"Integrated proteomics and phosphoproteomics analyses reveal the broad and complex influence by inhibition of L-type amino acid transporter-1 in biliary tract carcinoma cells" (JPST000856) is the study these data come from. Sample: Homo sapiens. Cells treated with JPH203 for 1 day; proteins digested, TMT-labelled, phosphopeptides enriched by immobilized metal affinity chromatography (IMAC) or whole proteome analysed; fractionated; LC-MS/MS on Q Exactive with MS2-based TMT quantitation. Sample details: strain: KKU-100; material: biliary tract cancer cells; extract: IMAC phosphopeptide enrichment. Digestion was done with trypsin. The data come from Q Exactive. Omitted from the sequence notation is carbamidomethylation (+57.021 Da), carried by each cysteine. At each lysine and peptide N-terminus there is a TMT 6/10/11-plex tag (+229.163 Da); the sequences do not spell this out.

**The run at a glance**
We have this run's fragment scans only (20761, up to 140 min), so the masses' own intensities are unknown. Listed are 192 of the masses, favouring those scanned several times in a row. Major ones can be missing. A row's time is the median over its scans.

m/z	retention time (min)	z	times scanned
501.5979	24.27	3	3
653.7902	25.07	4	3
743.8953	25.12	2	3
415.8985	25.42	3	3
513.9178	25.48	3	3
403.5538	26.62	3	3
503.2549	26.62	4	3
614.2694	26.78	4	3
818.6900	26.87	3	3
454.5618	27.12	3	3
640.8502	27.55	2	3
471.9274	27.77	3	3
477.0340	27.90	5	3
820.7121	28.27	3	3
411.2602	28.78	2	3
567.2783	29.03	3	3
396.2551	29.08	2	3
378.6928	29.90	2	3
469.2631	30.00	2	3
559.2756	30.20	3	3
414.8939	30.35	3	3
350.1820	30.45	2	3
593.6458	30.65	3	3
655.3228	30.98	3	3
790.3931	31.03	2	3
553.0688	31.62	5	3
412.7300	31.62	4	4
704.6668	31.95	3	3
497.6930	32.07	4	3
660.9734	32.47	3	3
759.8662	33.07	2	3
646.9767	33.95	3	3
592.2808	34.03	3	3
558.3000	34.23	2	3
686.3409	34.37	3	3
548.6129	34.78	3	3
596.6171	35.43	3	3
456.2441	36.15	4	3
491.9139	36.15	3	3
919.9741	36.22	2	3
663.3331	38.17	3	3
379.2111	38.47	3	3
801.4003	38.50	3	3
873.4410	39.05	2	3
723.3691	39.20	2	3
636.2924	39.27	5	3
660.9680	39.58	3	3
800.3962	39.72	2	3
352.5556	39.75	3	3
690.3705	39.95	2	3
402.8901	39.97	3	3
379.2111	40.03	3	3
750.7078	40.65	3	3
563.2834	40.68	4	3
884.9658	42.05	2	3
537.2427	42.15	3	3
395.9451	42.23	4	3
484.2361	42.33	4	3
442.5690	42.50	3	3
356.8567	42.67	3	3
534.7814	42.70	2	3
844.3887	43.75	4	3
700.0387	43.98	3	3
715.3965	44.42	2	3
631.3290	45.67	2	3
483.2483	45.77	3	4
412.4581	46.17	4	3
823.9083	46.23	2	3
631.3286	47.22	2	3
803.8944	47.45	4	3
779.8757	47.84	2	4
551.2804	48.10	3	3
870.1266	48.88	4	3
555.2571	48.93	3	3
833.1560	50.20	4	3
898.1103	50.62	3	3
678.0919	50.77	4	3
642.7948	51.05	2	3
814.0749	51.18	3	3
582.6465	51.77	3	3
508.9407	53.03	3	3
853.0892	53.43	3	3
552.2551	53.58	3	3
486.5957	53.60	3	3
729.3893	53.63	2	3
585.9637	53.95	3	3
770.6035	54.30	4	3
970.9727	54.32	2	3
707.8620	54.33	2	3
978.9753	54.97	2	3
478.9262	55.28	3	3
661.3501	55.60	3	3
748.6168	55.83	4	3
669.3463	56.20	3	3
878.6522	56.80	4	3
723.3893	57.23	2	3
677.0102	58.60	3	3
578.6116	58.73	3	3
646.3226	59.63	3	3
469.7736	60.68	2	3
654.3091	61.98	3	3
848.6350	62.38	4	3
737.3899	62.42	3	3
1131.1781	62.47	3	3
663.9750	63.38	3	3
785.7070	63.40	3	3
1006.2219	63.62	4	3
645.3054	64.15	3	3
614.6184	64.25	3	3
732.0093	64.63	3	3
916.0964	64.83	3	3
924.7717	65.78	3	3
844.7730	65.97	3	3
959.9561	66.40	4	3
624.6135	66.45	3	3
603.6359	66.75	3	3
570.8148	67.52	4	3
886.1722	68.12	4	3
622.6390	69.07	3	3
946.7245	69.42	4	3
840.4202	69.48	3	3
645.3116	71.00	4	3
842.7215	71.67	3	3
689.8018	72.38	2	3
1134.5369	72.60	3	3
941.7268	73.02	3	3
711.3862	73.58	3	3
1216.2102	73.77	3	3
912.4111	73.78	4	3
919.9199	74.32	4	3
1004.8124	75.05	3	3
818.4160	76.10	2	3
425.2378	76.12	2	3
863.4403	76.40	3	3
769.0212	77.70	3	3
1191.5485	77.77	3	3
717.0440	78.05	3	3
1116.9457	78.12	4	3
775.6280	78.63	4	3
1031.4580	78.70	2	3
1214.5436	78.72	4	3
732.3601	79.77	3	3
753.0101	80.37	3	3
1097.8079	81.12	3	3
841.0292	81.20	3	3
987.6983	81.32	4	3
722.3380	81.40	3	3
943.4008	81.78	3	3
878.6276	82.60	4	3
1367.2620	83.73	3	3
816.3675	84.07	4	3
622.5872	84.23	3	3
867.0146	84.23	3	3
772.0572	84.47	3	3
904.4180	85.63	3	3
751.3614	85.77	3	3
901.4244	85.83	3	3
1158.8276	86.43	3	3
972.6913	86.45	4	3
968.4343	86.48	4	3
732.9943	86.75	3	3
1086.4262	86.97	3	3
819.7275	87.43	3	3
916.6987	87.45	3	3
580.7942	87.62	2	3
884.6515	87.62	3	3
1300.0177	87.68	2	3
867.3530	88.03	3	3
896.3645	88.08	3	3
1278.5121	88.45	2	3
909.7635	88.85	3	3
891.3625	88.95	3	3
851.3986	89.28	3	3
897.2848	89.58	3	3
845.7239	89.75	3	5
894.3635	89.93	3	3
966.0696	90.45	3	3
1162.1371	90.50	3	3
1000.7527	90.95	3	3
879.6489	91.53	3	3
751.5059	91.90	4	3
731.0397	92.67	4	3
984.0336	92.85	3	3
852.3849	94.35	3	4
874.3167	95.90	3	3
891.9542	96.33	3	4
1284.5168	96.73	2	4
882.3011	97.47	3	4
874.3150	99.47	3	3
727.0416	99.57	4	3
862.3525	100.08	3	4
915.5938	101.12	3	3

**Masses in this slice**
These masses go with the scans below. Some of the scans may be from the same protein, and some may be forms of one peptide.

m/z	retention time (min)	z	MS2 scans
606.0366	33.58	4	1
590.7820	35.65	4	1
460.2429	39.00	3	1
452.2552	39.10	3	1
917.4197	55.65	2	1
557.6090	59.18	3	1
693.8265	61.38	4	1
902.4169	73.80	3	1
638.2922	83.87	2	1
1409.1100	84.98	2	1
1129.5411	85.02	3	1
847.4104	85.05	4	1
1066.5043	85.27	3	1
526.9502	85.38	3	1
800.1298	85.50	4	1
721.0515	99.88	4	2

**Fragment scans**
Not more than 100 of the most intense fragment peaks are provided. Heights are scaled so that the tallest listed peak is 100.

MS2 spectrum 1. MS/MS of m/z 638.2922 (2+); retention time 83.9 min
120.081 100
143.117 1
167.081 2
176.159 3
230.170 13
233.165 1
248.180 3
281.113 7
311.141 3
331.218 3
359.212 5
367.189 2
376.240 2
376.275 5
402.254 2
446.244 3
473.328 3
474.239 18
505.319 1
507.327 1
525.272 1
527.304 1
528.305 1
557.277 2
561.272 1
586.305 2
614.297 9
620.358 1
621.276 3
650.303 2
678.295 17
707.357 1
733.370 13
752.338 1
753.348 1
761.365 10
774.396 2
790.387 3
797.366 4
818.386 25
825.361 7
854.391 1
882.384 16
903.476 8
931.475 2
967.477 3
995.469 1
Best candidate: EDM[Oxidation]GFGLFD (almost certain, 99%)
From: Putative ribosomal protein uL10-like (RPLP0P6, Q8NHW5) (or a close relative)
Peaks accounted for: imm F = 120.081, whole tag = 230.170, y2 = 281.113, a1 = 331.218, b1 = 359.212, a2 = 446.244, b2 = 474.239, b3-CH4SO = 557.277, b4-CH4SO = 614.297, b3 = 621.276, a4 = 650.303, b4 = 678.295, b5-CH4SO = 761.365, a5 = 797.366, b6-CH4SO = 818.386, b5 = 825.361, a6 = 854.391, b6 = 882.384, b7-CH4SO = 931.475, a7 = 967.477, b7 = 995.469

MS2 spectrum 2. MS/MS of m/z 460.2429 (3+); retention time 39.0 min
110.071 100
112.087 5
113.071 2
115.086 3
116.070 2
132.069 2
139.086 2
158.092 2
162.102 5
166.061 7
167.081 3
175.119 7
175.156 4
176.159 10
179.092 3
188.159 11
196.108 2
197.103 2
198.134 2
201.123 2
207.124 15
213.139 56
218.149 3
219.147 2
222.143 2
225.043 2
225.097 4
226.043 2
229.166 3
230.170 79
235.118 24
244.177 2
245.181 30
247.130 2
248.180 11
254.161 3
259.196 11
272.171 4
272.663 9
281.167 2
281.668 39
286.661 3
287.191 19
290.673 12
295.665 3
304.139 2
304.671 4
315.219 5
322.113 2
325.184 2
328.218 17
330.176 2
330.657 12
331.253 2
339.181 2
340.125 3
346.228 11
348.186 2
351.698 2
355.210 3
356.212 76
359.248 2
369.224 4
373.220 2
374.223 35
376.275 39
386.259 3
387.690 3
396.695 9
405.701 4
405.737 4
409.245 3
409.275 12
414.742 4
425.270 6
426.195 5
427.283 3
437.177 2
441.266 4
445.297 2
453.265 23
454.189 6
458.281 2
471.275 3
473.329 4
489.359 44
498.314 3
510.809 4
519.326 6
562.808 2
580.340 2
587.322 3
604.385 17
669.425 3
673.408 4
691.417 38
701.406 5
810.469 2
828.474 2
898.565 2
Best candidate: GS[Phospho]PHSDLK (almost certain, 99%)
From: Nuclear receptor corepressor 1 (NCOR1, O75376)
Peaks accounted for: imm H = 110.071, int. HS-CO = 197.103, int. PH-CO = 207.124, int. HS = 225.097, whole tag = 230.170, int. PH = 235.118, y2++ = 245.181, a1 = 259.196, b1 = 287.191, b4-H3PO4++ = 295.665, int. HSD-H2O = 322.113, b5-H3PO4++ = 339.181, int. HSD = 340.125, b2-H3PO4 = 356.212, y1-NH3 = 359.248, y1 = 376.275, b6-H3PO4++ = 396.695, y5-H2O++ = 405.737, y5++ = 414.742, a2 = 426.195, int. PHSD = 437.177, b3-H3PO4 = 453.265, b2 = 454.189, y2 = 489.359, y3 = 604.385, y4-H2O = 673.408, y4 = 691.417, y5-H2O = 810.469, y5 = 828.474

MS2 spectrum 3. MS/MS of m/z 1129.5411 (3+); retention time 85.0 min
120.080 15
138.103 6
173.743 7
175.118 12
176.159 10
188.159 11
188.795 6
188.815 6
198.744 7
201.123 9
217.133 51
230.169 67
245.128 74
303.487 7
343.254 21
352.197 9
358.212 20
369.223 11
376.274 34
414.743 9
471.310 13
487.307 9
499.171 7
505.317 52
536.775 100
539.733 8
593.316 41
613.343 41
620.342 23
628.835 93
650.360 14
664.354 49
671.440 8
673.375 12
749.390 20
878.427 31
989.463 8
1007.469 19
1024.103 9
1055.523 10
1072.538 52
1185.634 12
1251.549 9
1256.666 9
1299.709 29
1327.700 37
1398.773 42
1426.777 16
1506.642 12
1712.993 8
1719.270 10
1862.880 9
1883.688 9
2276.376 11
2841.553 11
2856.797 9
Best candidate: IRAEEEDLAAVPFLAS[Phospho]DNEEEEDEK (almost certain, 99%)
From: E3 ubiquitin-protein ligase HERC2 (HERC2, O95714)
Peaks accounted for: imm F = 120.080, int. PF-CO = 217.133, whole tag = 230.169, int. PF = 245.128, b1 = 343.254, int. PFL = 358.212, y1 = 376.274, b5++ = 414.743, y2-H2O = 487.307, y2 = 505.317, b7++ = 536.775, b8++ = 593.316, y3 = 620.342, b9++ = 628.835, b10++ = 664.354, y4 = 749.390, y5 = 878.427, y6-H2O = 989.463, y6 = 1007.469, b7-NH3 = 1055.523, b7 = 1072.538, b8 = 1185.634, b9 = 1256.666, a10 = 1299.709, b10 = 1327.700, a11 = 1398.773, b11 = 1426.777

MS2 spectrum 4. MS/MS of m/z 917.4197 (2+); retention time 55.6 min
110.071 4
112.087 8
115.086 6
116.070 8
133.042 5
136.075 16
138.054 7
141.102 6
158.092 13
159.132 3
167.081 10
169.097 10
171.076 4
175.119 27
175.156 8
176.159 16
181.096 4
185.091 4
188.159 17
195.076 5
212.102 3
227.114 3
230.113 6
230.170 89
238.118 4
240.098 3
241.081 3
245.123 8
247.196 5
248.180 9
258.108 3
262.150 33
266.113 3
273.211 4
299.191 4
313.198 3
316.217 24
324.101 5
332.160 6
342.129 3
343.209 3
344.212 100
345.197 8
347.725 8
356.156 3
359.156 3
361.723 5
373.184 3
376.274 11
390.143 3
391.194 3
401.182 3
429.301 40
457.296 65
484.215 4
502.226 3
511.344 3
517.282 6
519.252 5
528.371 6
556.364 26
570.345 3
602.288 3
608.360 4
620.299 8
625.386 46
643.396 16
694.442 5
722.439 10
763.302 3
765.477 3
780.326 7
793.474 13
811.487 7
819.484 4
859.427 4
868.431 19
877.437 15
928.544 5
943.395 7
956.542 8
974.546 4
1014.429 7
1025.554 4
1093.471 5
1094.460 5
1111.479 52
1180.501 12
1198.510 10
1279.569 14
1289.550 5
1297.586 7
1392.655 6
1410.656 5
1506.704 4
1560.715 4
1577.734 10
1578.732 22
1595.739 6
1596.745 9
Best candidate: NLVS[Phospho]PAYCTQESR (almost certain, 99%)
From: Gamma-taxilin (TXLNG, Q9NUQ3)
Peaks accounted for: imm R-NH3 = 112.087, imm C(cam) = 133.042, imm Y = 136.075, int. PA-CO = 141.102, y1-NH3 = 158.092, int. PA = 169.097, y1 = 175.119, int. TQ-H2O = 212.102, int. TQ = 230.113, whole tag = 230.170, int. QE-H2O = 240.098, y2-NH3 = 245.123, int. QE = 258.108, y2 = 262.150, a1 = 316.217, int. YC = 324.101, int. PAY = 332.160, b1 = 344.212, int. TQE = 359.156, y3-H2O = 373.184, int. CTQ = 390.143, y3 = 391.194, a2 = 429.301, b2 = 457.296, y4-NH3 = 502.226, y4 = 519.252, a3 = 528.371, b3 = 556.364, y5-H2O = 602.288, y5 = 620.299, b4-H3PO4 = 625.386, b5-H3PO4 = 722.439, y6-NH3 = 763.302, y6 = 780.326, b6-H3PO4 = 793.474, precursor-H3PO4++ = 868.431, y7 = 943.395, b7-H3PO4 = 956.542, y8 = 1014.429, y9-H2O = 1093.471, y9-NH3 = 1094.460, y9 = 1111.479, y10-H3PO4 = 1180.501, y11-H3PO4 = 1279.569, b9-H2O = 1297.586, y12-H3PO4 = 1392.655

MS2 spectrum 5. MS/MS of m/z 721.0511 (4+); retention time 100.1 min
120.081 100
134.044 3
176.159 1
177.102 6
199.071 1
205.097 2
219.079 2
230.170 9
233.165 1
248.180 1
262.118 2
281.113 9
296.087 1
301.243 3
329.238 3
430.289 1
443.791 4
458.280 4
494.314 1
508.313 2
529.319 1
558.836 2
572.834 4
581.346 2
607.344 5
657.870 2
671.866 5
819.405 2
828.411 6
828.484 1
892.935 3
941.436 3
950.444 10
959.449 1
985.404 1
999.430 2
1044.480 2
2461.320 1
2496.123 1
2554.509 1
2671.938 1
Best candidate: VEAKEES[Phospho]EES[Phospho]DEDMGFGLFD (almost certain, 99%)
From: Putative ribosomal protein uL10-like (RPLP0P6, Q8NHW5) (or a close relative)
Peaks accounted for: imm F = 120.081, y1 = 134.044, int. GF-CO = 177.102, int. GF = 205.097, whole tag = 230.170, int. GFG = 262.118, y2 = 281.113, a1 = 301.243, b1 = 329.238, a2 = 430.289, b4++ = 443.791, b2 = 458.280, b5++ = 508.313, b3 = 529.319, b6++ = 572.834, b7-H3PO4++ = 607.344, b8-H3PO4++ = 671.866, b13-H3PO4++ = 999.430

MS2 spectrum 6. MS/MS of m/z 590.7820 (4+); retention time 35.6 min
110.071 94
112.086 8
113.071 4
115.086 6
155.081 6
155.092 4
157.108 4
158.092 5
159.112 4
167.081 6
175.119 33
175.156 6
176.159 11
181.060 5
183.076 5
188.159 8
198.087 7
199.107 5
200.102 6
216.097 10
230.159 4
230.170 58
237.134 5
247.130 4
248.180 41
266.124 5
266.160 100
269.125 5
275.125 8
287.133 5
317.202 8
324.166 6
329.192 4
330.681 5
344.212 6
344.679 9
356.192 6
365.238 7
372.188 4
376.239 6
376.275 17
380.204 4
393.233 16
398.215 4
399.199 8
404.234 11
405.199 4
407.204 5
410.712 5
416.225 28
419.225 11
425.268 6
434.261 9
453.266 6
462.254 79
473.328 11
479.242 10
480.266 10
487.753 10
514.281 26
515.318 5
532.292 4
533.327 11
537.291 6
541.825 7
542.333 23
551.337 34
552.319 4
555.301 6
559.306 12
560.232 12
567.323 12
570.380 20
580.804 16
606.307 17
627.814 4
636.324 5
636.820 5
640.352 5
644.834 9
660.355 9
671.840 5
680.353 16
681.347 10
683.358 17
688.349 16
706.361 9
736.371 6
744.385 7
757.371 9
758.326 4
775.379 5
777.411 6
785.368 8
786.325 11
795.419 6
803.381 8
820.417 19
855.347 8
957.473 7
Best candidate: YS[Phospho]PESQAQSVHHQRPGSR (almost certain, 99%)
From: Nuclear receptor corepressor 1 (NCOR1, O75376)
Peaks accounted for: imm H = 110.071, imm R-NH3 = 112.086, int. PG = 155.081, y1-H2O = 157.108, y1-NH3 = 158.092, y1 = 175.119, int. SQ-H2O = 198.087, y4-NH3++ = 200.102, int. SQ = 216.097, whole tag = 230.170, int. VH = 237.134, int. HH-CO = 247.130, int. HQ = 266.124, int. SQA-H2O = 269.125, int. HH = 275.125, int. SQA = 287.133, int. SVH = 324.166, a1 = 365.238, b1 = 393.233, y4-H2O = 398.215, y4-NH3 = 399.199, y7-NH3++ = 410.712, y4 = 416.225, y7++ = 419.225, b2-H3PO4 = 462.254, y8-NH3++ = 479.242, y8++ = 487.753, y9++ = 537.291, y5-NH3 = 555.301, b3-H3PO4 = 559.306, b2 = 560.232, y10++ = 580.804, y11-NH3++ = 636.324, y11-NH3++ isotope = 636.820, y11++ = 644.834, y12-NH3++ = 671.840, y12++ = 680.353, y6-NH3 = 683.358, b4-H3PO4 = 688.349, y13++ = 744.385, a4 = 758.326, b5-H3PO4 = 775.379, b4 = 786.325, y7-NH3 = 820.417, b5-H2O = 855.347, y8-NH3 = 957.473

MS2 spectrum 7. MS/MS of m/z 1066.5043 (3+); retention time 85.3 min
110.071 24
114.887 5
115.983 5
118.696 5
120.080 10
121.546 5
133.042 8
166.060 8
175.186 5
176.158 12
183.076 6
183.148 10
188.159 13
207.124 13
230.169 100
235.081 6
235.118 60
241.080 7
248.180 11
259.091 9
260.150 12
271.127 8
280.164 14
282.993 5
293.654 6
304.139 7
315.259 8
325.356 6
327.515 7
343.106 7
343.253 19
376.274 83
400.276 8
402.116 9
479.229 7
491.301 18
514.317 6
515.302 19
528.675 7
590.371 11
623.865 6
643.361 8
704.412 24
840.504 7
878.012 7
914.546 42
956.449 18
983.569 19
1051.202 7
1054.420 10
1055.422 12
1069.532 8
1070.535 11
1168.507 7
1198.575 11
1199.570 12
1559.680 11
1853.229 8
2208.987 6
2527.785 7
Best candidate: IGNEES[Phospho]DLEEACILPHS[Phospho]PINVDK (almost certain, 99%)
From: E3 ubiquitin-protein ligase HERC2 (HERC2, O95714) (or a close relative)
Peaks accounted for: imm H = 110.071, imm C(cam) = 133.042, whole tag = 230.169, a1 = 315.259, b1 = 343.253, y1 = 376.274, b2 = 400.276, int. PHS[Phospho] = 402.116, y2 = 491.301, b3 = 514.317, y3 = 590.371, b4 = 643.361, y4 = 704.412, y6 = 914.546, b7-H3PO4 = 956.449, y7-H3PO4 = 983.569, b7 = 1054.420, b7 isotope = 1055.422, b8-H3PO4 = 1069.532, b9-H3PO4 = 1198.575, b9-H3PO4 isotope = 1199.570

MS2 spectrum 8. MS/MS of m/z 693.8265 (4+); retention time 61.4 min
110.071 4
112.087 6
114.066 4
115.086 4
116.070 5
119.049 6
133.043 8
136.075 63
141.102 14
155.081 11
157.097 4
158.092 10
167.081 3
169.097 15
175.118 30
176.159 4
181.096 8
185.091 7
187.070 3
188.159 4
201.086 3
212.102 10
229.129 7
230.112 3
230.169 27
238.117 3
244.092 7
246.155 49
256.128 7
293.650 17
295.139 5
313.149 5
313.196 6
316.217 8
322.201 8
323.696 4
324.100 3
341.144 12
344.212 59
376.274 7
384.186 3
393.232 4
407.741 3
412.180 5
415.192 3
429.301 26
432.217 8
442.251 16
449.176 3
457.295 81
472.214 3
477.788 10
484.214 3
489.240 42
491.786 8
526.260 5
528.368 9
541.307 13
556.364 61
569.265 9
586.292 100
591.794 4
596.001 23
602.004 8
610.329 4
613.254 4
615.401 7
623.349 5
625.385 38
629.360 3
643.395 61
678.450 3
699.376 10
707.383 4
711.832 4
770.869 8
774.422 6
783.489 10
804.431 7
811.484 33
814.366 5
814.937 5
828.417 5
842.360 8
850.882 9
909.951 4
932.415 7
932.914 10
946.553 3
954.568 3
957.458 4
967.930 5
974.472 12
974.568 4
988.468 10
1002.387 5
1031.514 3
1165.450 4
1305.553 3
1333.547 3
Relative to scan 4, the neutral mass is about 938.45 Da heavier. Recurring here: that scan's b1, b2, b3 and y1.
Best candidate: NLVSPAYCTQES[Phospho]REEIPGGEAR (highly likely, 90%); or NLVSPAYCT[Phospho]QESREEIPGGEAR (less likely, 5%)
From: Gamma-taxilin (TXLNG, Q9NUQ3)
Peaks accounted for, taking the likeliest candidate: imm R-NH3 = 112.087, imm C(cam) = 133.043, imm Y = 136.075, int. PA-CO = 141.102, int. PG = 155.081, int. SP-CO = 157.097, y1-NH3 = 158.092, int. SP-H2O = 167.081, int. PA = 169.097, y1 = 175.118, int. SP = 185.091, int. GE = 187.070, int. EA = 201.086, int. PGG = 212.102, y2-NH3 = 229.129, int. TQ = 230.112, whole tag = 230.169, int. SPA-H2O = 238.117, int. GGE = 244.092, y2 = 246.155, int. SPA = 256.128, y6++ = 293.650, a1 = 316.217, int. YC = 324.100, int. PGGE = 341.144, b1 = 344.212, int. PGGEA = 412.180, y4-NH3 = 415.192, a2 = 429.301, y4 = 432.217, b2 = 457.295, y5-NH3 = 472.214, y5 = 489.240, a3 = 528.368, b3 = 556.364, y6-NH3 = 569.265, y6 = 586.292, y11-H3PO4++ = 591.794, a4 = 615.401, b4-H2O = 625.385, b4 = 643.395, y7 = 699.376, y14-H3PO4++ = 770.869, a6 = 783.489, b6 = 811.484, y8 = 828.417, y15-H3PO4++ = 850.882, y16-H3PO4++ = 932.415, y16-H3PO4++ isotope = 932.914, y9 = 957.458, y17-H3PO4++ = 967.930, b15-H3PO4++ = 988.468

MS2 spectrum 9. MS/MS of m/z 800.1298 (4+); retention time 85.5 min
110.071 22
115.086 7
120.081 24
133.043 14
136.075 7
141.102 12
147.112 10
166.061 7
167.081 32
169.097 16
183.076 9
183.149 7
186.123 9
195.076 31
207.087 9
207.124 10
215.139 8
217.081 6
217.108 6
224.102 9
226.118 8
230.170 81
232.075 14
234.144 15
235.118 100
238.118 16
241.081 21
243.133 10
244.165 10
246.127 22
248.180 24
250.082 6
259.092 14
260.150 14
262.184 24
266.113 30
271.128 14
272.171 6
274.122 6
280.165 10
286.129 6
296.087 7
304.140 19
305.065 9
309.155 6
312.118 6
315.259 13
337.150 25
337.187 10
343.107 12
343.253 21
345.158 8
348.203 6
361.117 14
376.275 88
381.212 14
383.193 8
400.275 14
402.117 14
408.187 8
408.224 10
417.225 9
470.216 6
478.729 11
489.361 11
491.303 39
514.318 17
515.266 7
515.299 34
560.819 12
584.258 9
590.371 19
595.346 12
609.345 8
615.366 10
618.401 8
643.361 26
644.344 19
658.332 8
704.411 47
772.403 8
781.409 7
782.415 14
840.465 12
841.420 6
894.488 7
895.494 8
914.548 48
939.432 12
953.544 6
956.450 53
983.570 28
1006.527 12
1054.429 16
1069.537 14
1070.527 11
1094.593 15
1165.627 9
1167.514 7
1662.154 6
The same neutral mass as scan 7, in a different charge state and at about the same time. Shared peaks include scan 7's b3, b4, b7, y1, y2, y3, y4 and y6.
Best candidate: IGNEES[Phospho]DLEEACILPHS[Phospho]PINVDK (almost certain, 99%)
From: E3 ubiquitin-protein ligase HERC2 (HERC2, O95714) (or a close relative)
Peaks accounted for: imm H = 110.071, imm C(cam) = 133.043, whole tag = 230.170, a1 = 315.259, int. EAC-H2O = 343.107, b1 = 343.253, int. ACI = 345.158, int. LPH = 348.203, int. EAC = 361.117, y1 = 376.275, b2 = 400.275, int. PHS[Phospho] = 402.117, y2 = 491.303, b3 = 514.318, y8-H3PO4++ = 560.819, y3 = 590.371, y9-H3PO4++ = 609.345, a4 = 615.366, b4 = 643.361, y9++ = 658.332, y4 = 704.411, b5 = 772.403, b6-H3PO4 = 841.420, y6 = 914.548, b7-H3PO4 = 956.450, y7-H3PO4 = 983.570, b7 = 1054.429, b8-H3PO4 = 1069.537, b8 = 1167.514

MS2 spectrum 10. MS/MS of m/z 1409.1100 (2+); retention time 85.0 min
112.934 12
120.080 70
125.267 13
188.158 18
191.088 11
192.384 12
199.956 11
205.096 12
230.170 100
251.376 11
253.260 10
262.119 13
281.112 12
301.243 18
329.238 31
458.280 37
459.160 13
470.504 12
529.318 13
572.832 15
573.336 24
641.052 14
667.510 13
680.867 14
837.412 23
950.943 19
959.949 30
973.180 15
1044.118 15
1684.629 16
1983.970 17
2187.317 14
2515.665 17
Relative to scan 5, the neutral mass is about 63.97 Da lighter. The peaks in common include scan 5's b1, b2, b3 and y2.
Best candidate: VEAKEESEES[Phospho]DEDM[Oxidation]GFGLFD (more likely than not, 80%); or VEAKEES[Phospho]EESDEDM[Oxidation]GFGLFD (less likely, 10%)
From: Putative ribosomal protein uL10-like (RPLP0P6, Q8NHW5) (or a close relative)
Peaks accounted for, taking the likeliest candidate: imm F = 120.080, whole tag = 230.170, int. GFG = 262.119, y2 = 281.112, a1 = 301.243, b1 = 329.238, b2 = 458.280, b3 = 529.318, b11-H3PO4++ = 837.412

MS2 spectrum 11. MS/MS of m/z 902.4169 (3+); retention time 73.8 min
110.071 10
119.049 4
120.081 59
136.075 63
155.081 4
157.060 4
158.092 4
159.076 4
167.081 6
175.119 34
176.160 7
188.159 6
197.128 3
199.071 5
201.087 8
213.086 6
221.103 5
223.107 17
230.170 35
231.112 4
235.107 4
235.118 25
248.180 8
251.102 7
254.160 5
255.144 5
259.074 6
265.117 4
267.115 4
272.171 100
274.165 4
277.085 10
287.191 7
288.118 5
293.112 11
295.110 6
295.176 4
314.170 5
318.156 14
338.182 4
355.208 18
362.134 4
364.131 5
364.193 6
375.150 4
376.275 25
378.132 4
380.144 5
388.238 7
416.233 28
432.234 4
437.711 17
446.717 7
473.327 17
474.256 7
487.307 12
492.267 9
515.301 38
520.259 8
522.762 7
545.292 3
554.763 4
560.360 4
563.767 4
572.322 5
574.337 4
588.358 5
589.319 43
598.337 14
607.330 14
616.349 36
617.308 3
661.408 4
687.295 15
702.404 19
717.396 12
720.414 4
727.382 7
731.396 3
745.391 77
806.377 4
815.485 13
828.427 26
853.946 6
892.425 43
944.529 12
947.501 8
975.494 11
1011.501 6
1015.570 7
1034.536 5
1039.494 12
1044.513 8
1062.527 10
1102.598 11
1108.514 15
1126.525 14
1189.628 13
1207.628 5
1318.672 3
Best candidate: GEVTEM[Oxidation]FSYESSAEILPHT[Phospho]PR (almost certain, 99%)
From: Isoform 2 of Signal peptide peptidase (HM13, Q8TCT9-2) (or a close relative)
Peaks accounted for: imm H = 110.071, imm F = 120.081, imm Y = 136.075, y1-NH3 = 158.092, int. SA = 159.076, y1 = 175.119, int. AE = 201.087, int. SY-CO = 223.107, whole tag = 230.170, int. FS = 235.107, int. PH = 235.118, int. SY = 251.102, y2-H2O = 254.160, y2-NH3 = 255.144, int. EM[Oxidation]-H2O = 259.074, int. YE-CO = 265.117, int. M[Oxidation]F-CO = 267.115, y2 = 272.171, int. EM[Oxidation] = 277.085, b1 = 287.191, int. SAE = 288.118, int. YE = 293.112, int. M[Oxidation]F = 295.110, int. AEI = 314.170, y3-H3PO4 = 355.208, int. SYE-H2O = 362.134, int. ESSA = 375.150, int. TEM[Oxidation] = 378.132, int. SYE = 380.144, a2 = 388.238, b2 = 416.233, a3 = 487.307, y4-H3PO4 = 492.267, b3 = 515.301, a4 = 588.358, y5-H3PO4 = 589.319, b4-H2O = 598.337, b4 = 616.349, y5 = 687.295, y6-H3PO4 = 702.404, a5 = 717.396, b5-H2O = 727.382, b5 = 745.391, y7-H3PO4 = 815.485, b6-CH4SO = 828.427, b6 = 892.425, y8-H3PO4 = 944.529, b7-CH4SO = 975.494, a7 = 1011.501, y9-H3PO4 = 1015.570, b7 = 1039.494, b8-CH4SO = 1062.527, y10-H3PO4 = 1102.598, b8-H2O = 1108.514, b8 = 1126.525, y11-H3PO4 = 1189.628, y12-H3PO4 = 1318.672

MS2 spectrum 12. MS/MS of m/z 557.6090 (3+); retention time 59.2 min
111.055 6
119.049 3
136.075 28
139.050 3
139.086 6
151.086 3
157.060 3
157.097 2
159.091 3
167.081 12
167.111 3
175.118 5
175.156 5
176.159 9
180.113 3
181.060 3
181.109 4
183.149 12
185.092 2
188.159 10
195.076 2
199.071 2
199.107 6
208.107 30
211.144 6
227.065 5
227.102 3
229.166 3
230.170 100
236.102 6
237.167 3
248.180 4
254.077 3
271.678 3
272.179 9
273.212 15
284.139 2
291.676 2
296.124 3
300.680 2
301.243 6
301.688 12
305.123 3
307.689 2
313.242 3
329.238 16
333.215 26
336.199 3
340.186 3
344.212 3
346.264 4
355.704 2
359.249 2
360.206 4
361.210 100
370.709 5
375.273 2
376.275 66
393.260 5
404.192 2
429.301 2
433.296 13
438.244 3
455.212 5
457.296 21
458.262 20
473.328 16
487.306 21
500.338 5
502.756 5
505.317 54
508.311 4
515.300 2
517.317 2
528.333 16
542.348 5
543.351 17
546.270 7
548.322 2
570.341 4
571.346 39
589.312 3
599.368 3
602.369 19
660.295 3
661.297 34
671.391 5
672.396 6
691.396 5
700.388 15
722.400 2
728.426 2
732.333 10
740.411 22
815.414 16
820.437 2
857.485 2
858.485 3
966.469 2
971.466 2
Best candidate: MPIEDSS[Phospho]PEK (highly likely, 95%)
From: Nuclear receptor corepressor 1 (NCOR1, O75376)
Peaks accounted for: int. PI-CO = 183.149, int. PE-CO = 199.107, int. PI = 211.144, int. PE = 227.102, whole tag = 230.170, y3++ = 301.688, a1 = 333.215, y4-H3PO4++ = 336.199, int. PIE = 340.186, y1-NH3 = 359.249, b1 = 361.210, y1 = 376.275, int. PIED = 455.212, b2 = 458.262, y2-H2O = 487.306, y2 = 505.317, a3 = 543.351, b3 = 571.346, y3 = 602.369, y4-H3PO4 = 671.391, a4 = 672.396, b4 = 700.388, b5 = 815.414, b7-H3PO4 = 971.466

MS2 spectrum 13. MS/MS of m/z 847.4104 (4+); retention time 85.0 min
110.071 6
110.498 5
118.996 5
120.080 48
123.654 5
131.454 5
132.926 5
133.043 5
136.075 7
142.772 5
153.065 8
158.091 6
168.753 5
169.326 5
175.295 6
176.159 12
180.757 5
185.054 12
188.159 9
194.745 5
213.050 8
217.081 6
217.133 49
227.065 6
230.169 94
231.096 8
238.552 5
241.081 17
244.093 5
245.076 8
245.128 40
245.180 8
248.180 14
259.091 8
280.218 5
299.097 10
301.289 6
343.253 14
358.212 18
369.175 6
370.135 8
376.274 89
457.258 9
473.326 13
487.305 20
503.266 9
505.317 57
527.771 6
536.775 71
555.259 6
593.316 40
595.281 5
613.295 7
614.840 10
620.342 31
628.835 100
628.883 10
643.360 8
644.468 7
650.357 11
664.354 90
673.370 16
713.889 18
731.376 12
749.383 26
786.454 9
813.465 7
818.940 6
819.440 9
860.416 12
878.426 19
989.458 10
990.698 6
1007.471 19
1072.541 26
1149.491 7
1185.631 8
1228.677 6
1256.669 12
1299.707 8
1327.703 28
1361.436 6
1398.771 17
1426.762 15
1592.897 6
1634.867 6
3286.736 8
Same neutral mass as scan 3, at another charge and at about the same time. Recurring here: that scan's b10++, b11, y1, y2, y3, y4, y5 and y6.
Best candidate: IRAEEEDLAAVPFLAS[Phospho]DNEEEEDEK (highly likely, 90%)
From: E3 ubiquitin-protein ligase HERC2 (HERC2, O95714)
Peaks accounted for: imm F = 120.080, int. ED-CO = 217.081, int. PF-CO = 217.133, int. ED-H2O = 227.065, whole tag = 230.169, int. EE-CO = 231.096, int. EE-H2O = 241.081, int. NE = 244.093, int. ED = 245.076, int. PF = 245.128, int. EE = 259.091, b1 = 343.253, int. PFL = 358.212, y1 = 376.274, y2-H2O = 487.305, y2 = 505.317, b7-H2O++ = 527.771, b7++ = 536.775, b8++ = 593.316, y3 = 620.342, b9++ = 628.835, b10++ = 664.354, b11++ = 713.889, y4-H2O = 731.376, y4 = 749.383, y5-H2O = 860.416, y5 = 878.426, y6-H2O = 989.458, y6 = 1007.471, b7 = 1072.541, b8 = 1185.631, a9 = 1228.677, b9 = 1256.669, a10 = 1299.707, b10 = 1327.703, a11 = 1398.771, b11 = 1426.762

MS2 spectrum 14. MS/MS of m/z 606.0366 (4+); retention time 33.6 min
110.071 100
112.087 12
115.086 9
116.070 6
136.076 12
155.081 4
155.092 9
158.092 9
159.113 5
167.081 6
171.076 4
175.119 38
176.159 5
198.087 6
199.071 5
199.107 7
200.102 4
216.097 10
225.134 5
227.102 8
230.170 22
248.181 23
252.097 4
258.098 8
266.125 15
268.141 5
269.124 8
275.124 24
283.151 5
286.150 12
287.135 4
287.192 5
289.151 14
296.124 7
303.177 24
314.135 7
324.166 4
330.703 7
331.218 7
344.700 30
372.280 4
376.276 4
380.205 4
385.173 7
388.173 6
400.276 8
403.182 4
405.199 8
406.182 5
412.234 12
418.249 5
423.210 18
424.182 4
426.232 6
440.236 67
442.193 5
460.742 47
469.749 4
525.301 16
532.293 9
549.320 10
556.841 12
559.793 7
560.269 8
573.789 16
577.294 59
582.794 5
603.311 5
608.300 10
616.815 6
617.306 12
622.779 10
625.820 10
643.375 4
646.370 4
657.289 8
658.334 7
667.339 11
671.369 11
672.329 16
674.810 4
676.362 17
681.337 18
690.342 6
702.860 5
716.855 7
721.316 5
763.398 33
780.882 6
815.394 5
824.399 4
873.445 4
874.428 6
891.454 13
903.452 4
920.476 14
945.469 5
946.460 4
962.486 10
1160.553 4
Best candidate: TSNRYS[Phospho]PESQAQSVHHQR (almost certain, 99%)
From: Nuclear receptor corepressor 1 (NCOR1, O75376)
Peaks accounted for: imm H = 110.071, imm R-NH3 = 112.087, imm Y = 136.076, y1-NH3 = 158.092, y1 = 175.119, int. SQ-H2O = 198.087, int. PE-CO = 199.107, int. QA = 200.102, int. SQ = 216.097, int. PE = 227.102, whole tag = 230.170, int. HQ = 266.125, int. SQA-H2O = 269.124, int. HH = 275.124, y2-NH3 = 286.150, int. SQA = 287.135, y4++ = 289.151, int. PES-H2O = 296.124, y2 = 303.177, int. PES = 314.135, int. SVH = 324.166, b1 = 331.218, b4++ = 344.700, int. HHQ = 403.182, b2 = 418.249, y3-NH3 = 423.210, b5++ = 426.232, y3 = 440.236, int. PESQ = 442.193, b6-H3PO4++ = 460.742, b3 = 532.293, y4-NH3 = 560.269, b8-H3PO4++ = 573.789, y4 = 577.294, b9-H3PO4++ = 617.306, b8++ = 622.779, b9-H2O++ = 657.289, b4-NH3 = 671.369, y5 = 676.362, b10-H3PO4++ = 681.337, b11-H3PO4++ = 716.855, b10-H2O++ = 721.316, y6 = 763.398, b12-H3PO4++ = 780.882, b13-H3PO4++ = 824.399, y7-H2O = 873.445, y7-NH3 = 874.428, y7 = 891.454, b6-H3PO4 = 920.476, y8-NH3 = 945.469, y8 = 962.486, y10-NH3 = 1160.553

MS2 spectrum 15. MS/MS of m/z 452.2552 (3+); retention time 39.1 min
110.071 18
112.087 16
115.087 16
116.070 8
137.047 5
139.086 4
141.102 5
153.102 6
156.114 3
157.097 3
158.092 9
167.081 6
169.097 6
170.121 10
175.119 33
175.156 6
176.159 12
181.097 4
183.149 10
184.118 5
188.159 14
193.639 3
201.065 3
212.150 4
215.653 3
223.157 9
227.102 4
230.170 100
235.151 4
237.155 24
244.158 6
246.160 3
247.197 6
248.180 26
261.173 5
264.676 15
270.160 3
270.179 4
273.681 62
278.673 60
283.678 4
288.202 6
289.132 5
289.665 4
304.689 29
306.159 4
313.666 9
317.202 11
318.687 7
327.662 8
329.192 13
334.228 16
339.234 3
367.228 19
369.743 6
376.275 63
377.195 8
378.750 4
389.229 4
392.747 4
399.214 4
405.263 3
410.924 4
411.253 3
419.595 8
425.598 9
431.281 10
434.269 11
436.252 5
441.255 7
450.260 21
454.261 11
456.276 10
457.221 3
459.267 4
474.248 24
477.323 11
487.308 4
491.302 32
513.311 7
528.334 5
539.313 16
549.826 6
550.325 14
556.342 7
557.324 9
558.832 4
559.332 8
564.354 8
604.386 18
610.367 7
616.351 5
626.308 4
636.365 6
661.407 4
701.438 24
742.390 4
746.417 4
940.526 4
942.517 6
Best candidate: SRT[Phospho]PLDK (almost certain, 99%)
From: E3 ubiquitin-protein ligase HERC2 (HERC2, O95714)
Peaks accounted for: imm R-NH3 = 112.087, whole tag = 230.170, b2++ = 237.155, b3-H3PO4++ = 278.673, b1 = 317.202, b3++ = 327.662, y1 = 376.275, precursor-H3PO4+++ = 419.595, b6-H3PO4++ = 441.255, b2-NH3 = 456.276, y2 = 491.302, b3-H3PO4 = 556.342, y3 = 604.386, y4 = 701.438

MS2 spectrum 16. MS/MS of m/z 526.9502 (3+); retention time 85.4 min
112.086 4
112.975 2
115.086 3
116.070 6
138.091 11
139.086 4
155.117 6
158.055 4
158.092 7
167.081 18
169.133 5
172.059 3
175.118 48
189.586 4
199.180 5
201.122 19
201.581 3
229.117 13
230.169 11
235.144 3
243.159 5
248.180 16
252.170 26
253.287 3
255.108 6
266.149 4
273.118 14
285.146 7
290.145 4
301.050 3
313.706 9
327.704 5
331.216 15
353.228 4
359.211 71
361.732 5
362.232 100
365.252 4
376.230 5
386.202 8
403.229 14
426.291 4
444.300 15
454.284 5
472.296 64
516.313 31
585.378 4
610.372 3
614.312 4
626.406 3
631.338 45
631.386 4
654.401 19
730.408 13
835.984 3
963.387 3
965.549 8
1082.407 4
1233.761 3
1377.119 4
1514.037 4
Best candidate: EILS[Phospho]PVDIIDR (almost certain, 99%)
From: Phospholipid phosphatase 3 (PLPP3, O14495)
Peaks accounted for: imm R-NH3 = 112.086, y1-NH3 = 158.092, y1 = 175.118, int. DI-CO = 201.122, int. DI = 229.117, whole tag = 230.169, y2-NH3 = 273.118, y2 = 290.145, a1 = 331.216, b1 = 359.211, y3-NH3 = 386.202, y3 = 403.229, a2 = 444.300, b2-H2O = 454.284, b2 = 472.296, y4 = 516.313, b3 = 585.378, y5-NH3 = 614.312, y5 = 631.338, b4-H3PO4 = 654.401, y6 = 730.408, b7-H3PO4 = 965.549

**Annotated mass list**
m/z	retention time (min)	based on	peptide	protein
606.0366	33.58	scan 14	TSNRYS[Phospho]PESQAQSVHHQR	NCOR1
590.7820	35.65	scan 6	YS[Phospho]PESQAQSVHHQRPGSR	NCOR1
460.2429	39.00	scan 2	GS[Phospho]PHSDLK	NCOR1
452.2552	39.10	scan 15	SRT[Phospho]PLDK	HERC2
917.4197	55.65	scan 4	NLVS[Phospho]PAYCTQESR	TXLNG
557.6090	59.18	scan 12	MPIEDSS[Phospho]PEK	NCOR1
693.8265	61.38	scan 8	NLVSPAYCTQES[Phospho]REEIPGGEAR (site uncertain)	TXLNG
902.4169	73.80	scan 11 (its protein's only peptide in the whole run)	GEVTEM[Oxidation]FSYESSAEILPHT[Phospho]PR	HM13 (or a close relative) (rests on one peptide)
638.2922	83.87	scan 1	EDM[Oxidation]GFGLFD	RPLP0P6 (or a close relative)
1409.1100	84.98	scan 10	VEAKEESEES[Phospho]DEDM[Oxidation]GFGLFD (site uncertain)	RPLP0P6 (or a close relative)
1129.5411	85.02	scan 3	IRAEEEDLAAVPFLAS[Phospho]DNEEEEDEK	HERC2
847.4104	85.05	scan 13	IRAEEEDLAAVPFLAS[Phospho]DNEEEEDEK	HERC2
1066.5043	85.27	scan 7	IGNEES[Phospho]DLEEACILPHS[Phospho]PINVDK	HERC2 (or a close relative)
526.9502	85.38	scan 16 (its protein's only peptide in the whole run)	EILS[Phospho]PVDIIDR	PLPP3 (rests on one peptide)
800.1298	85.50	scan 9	IGNEES[Phospho]DLEEACILPHS[Phospho]PINVDK	HERC2 (or a close relative)
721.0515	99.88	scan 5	VEAKEES[Phospho]EES[Phospho]DEDMGFGLFD	RPLP0P6 (or a close relative)

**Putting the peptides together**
- Scans 1, 5 and 10: 2 peptides of Putative ribosomal protein uL10-like (RPLP0P6, Q8NHW5). These scans cover residues 298-317 of its 317 residues. Each could also come from a close relative.
- Scans 2, 6, 12 and 14: 4 peptides of Nuclear receptor corepressor 1 (NCOR1, O75376). These scans cover residues 1190-1199, 1280-1287 and 2097-2118 of its 2440 residues.
- Scans 3, 7, 9, 13 and 15: 3 peptides of E3 ubiquitin-protein ligase HERC2 (HERC2, O95714). These scans cover residues 984-990, 1572-1594 and 2913-2937 of its 4834 residues. 1 of the peptides could also come from a close relative.
- Scans 4 and 8: 2 peptides of Gamma-taxilin (TXLNG, Q9NUQ3). These scans cover residues 94-115 of its 528 residues.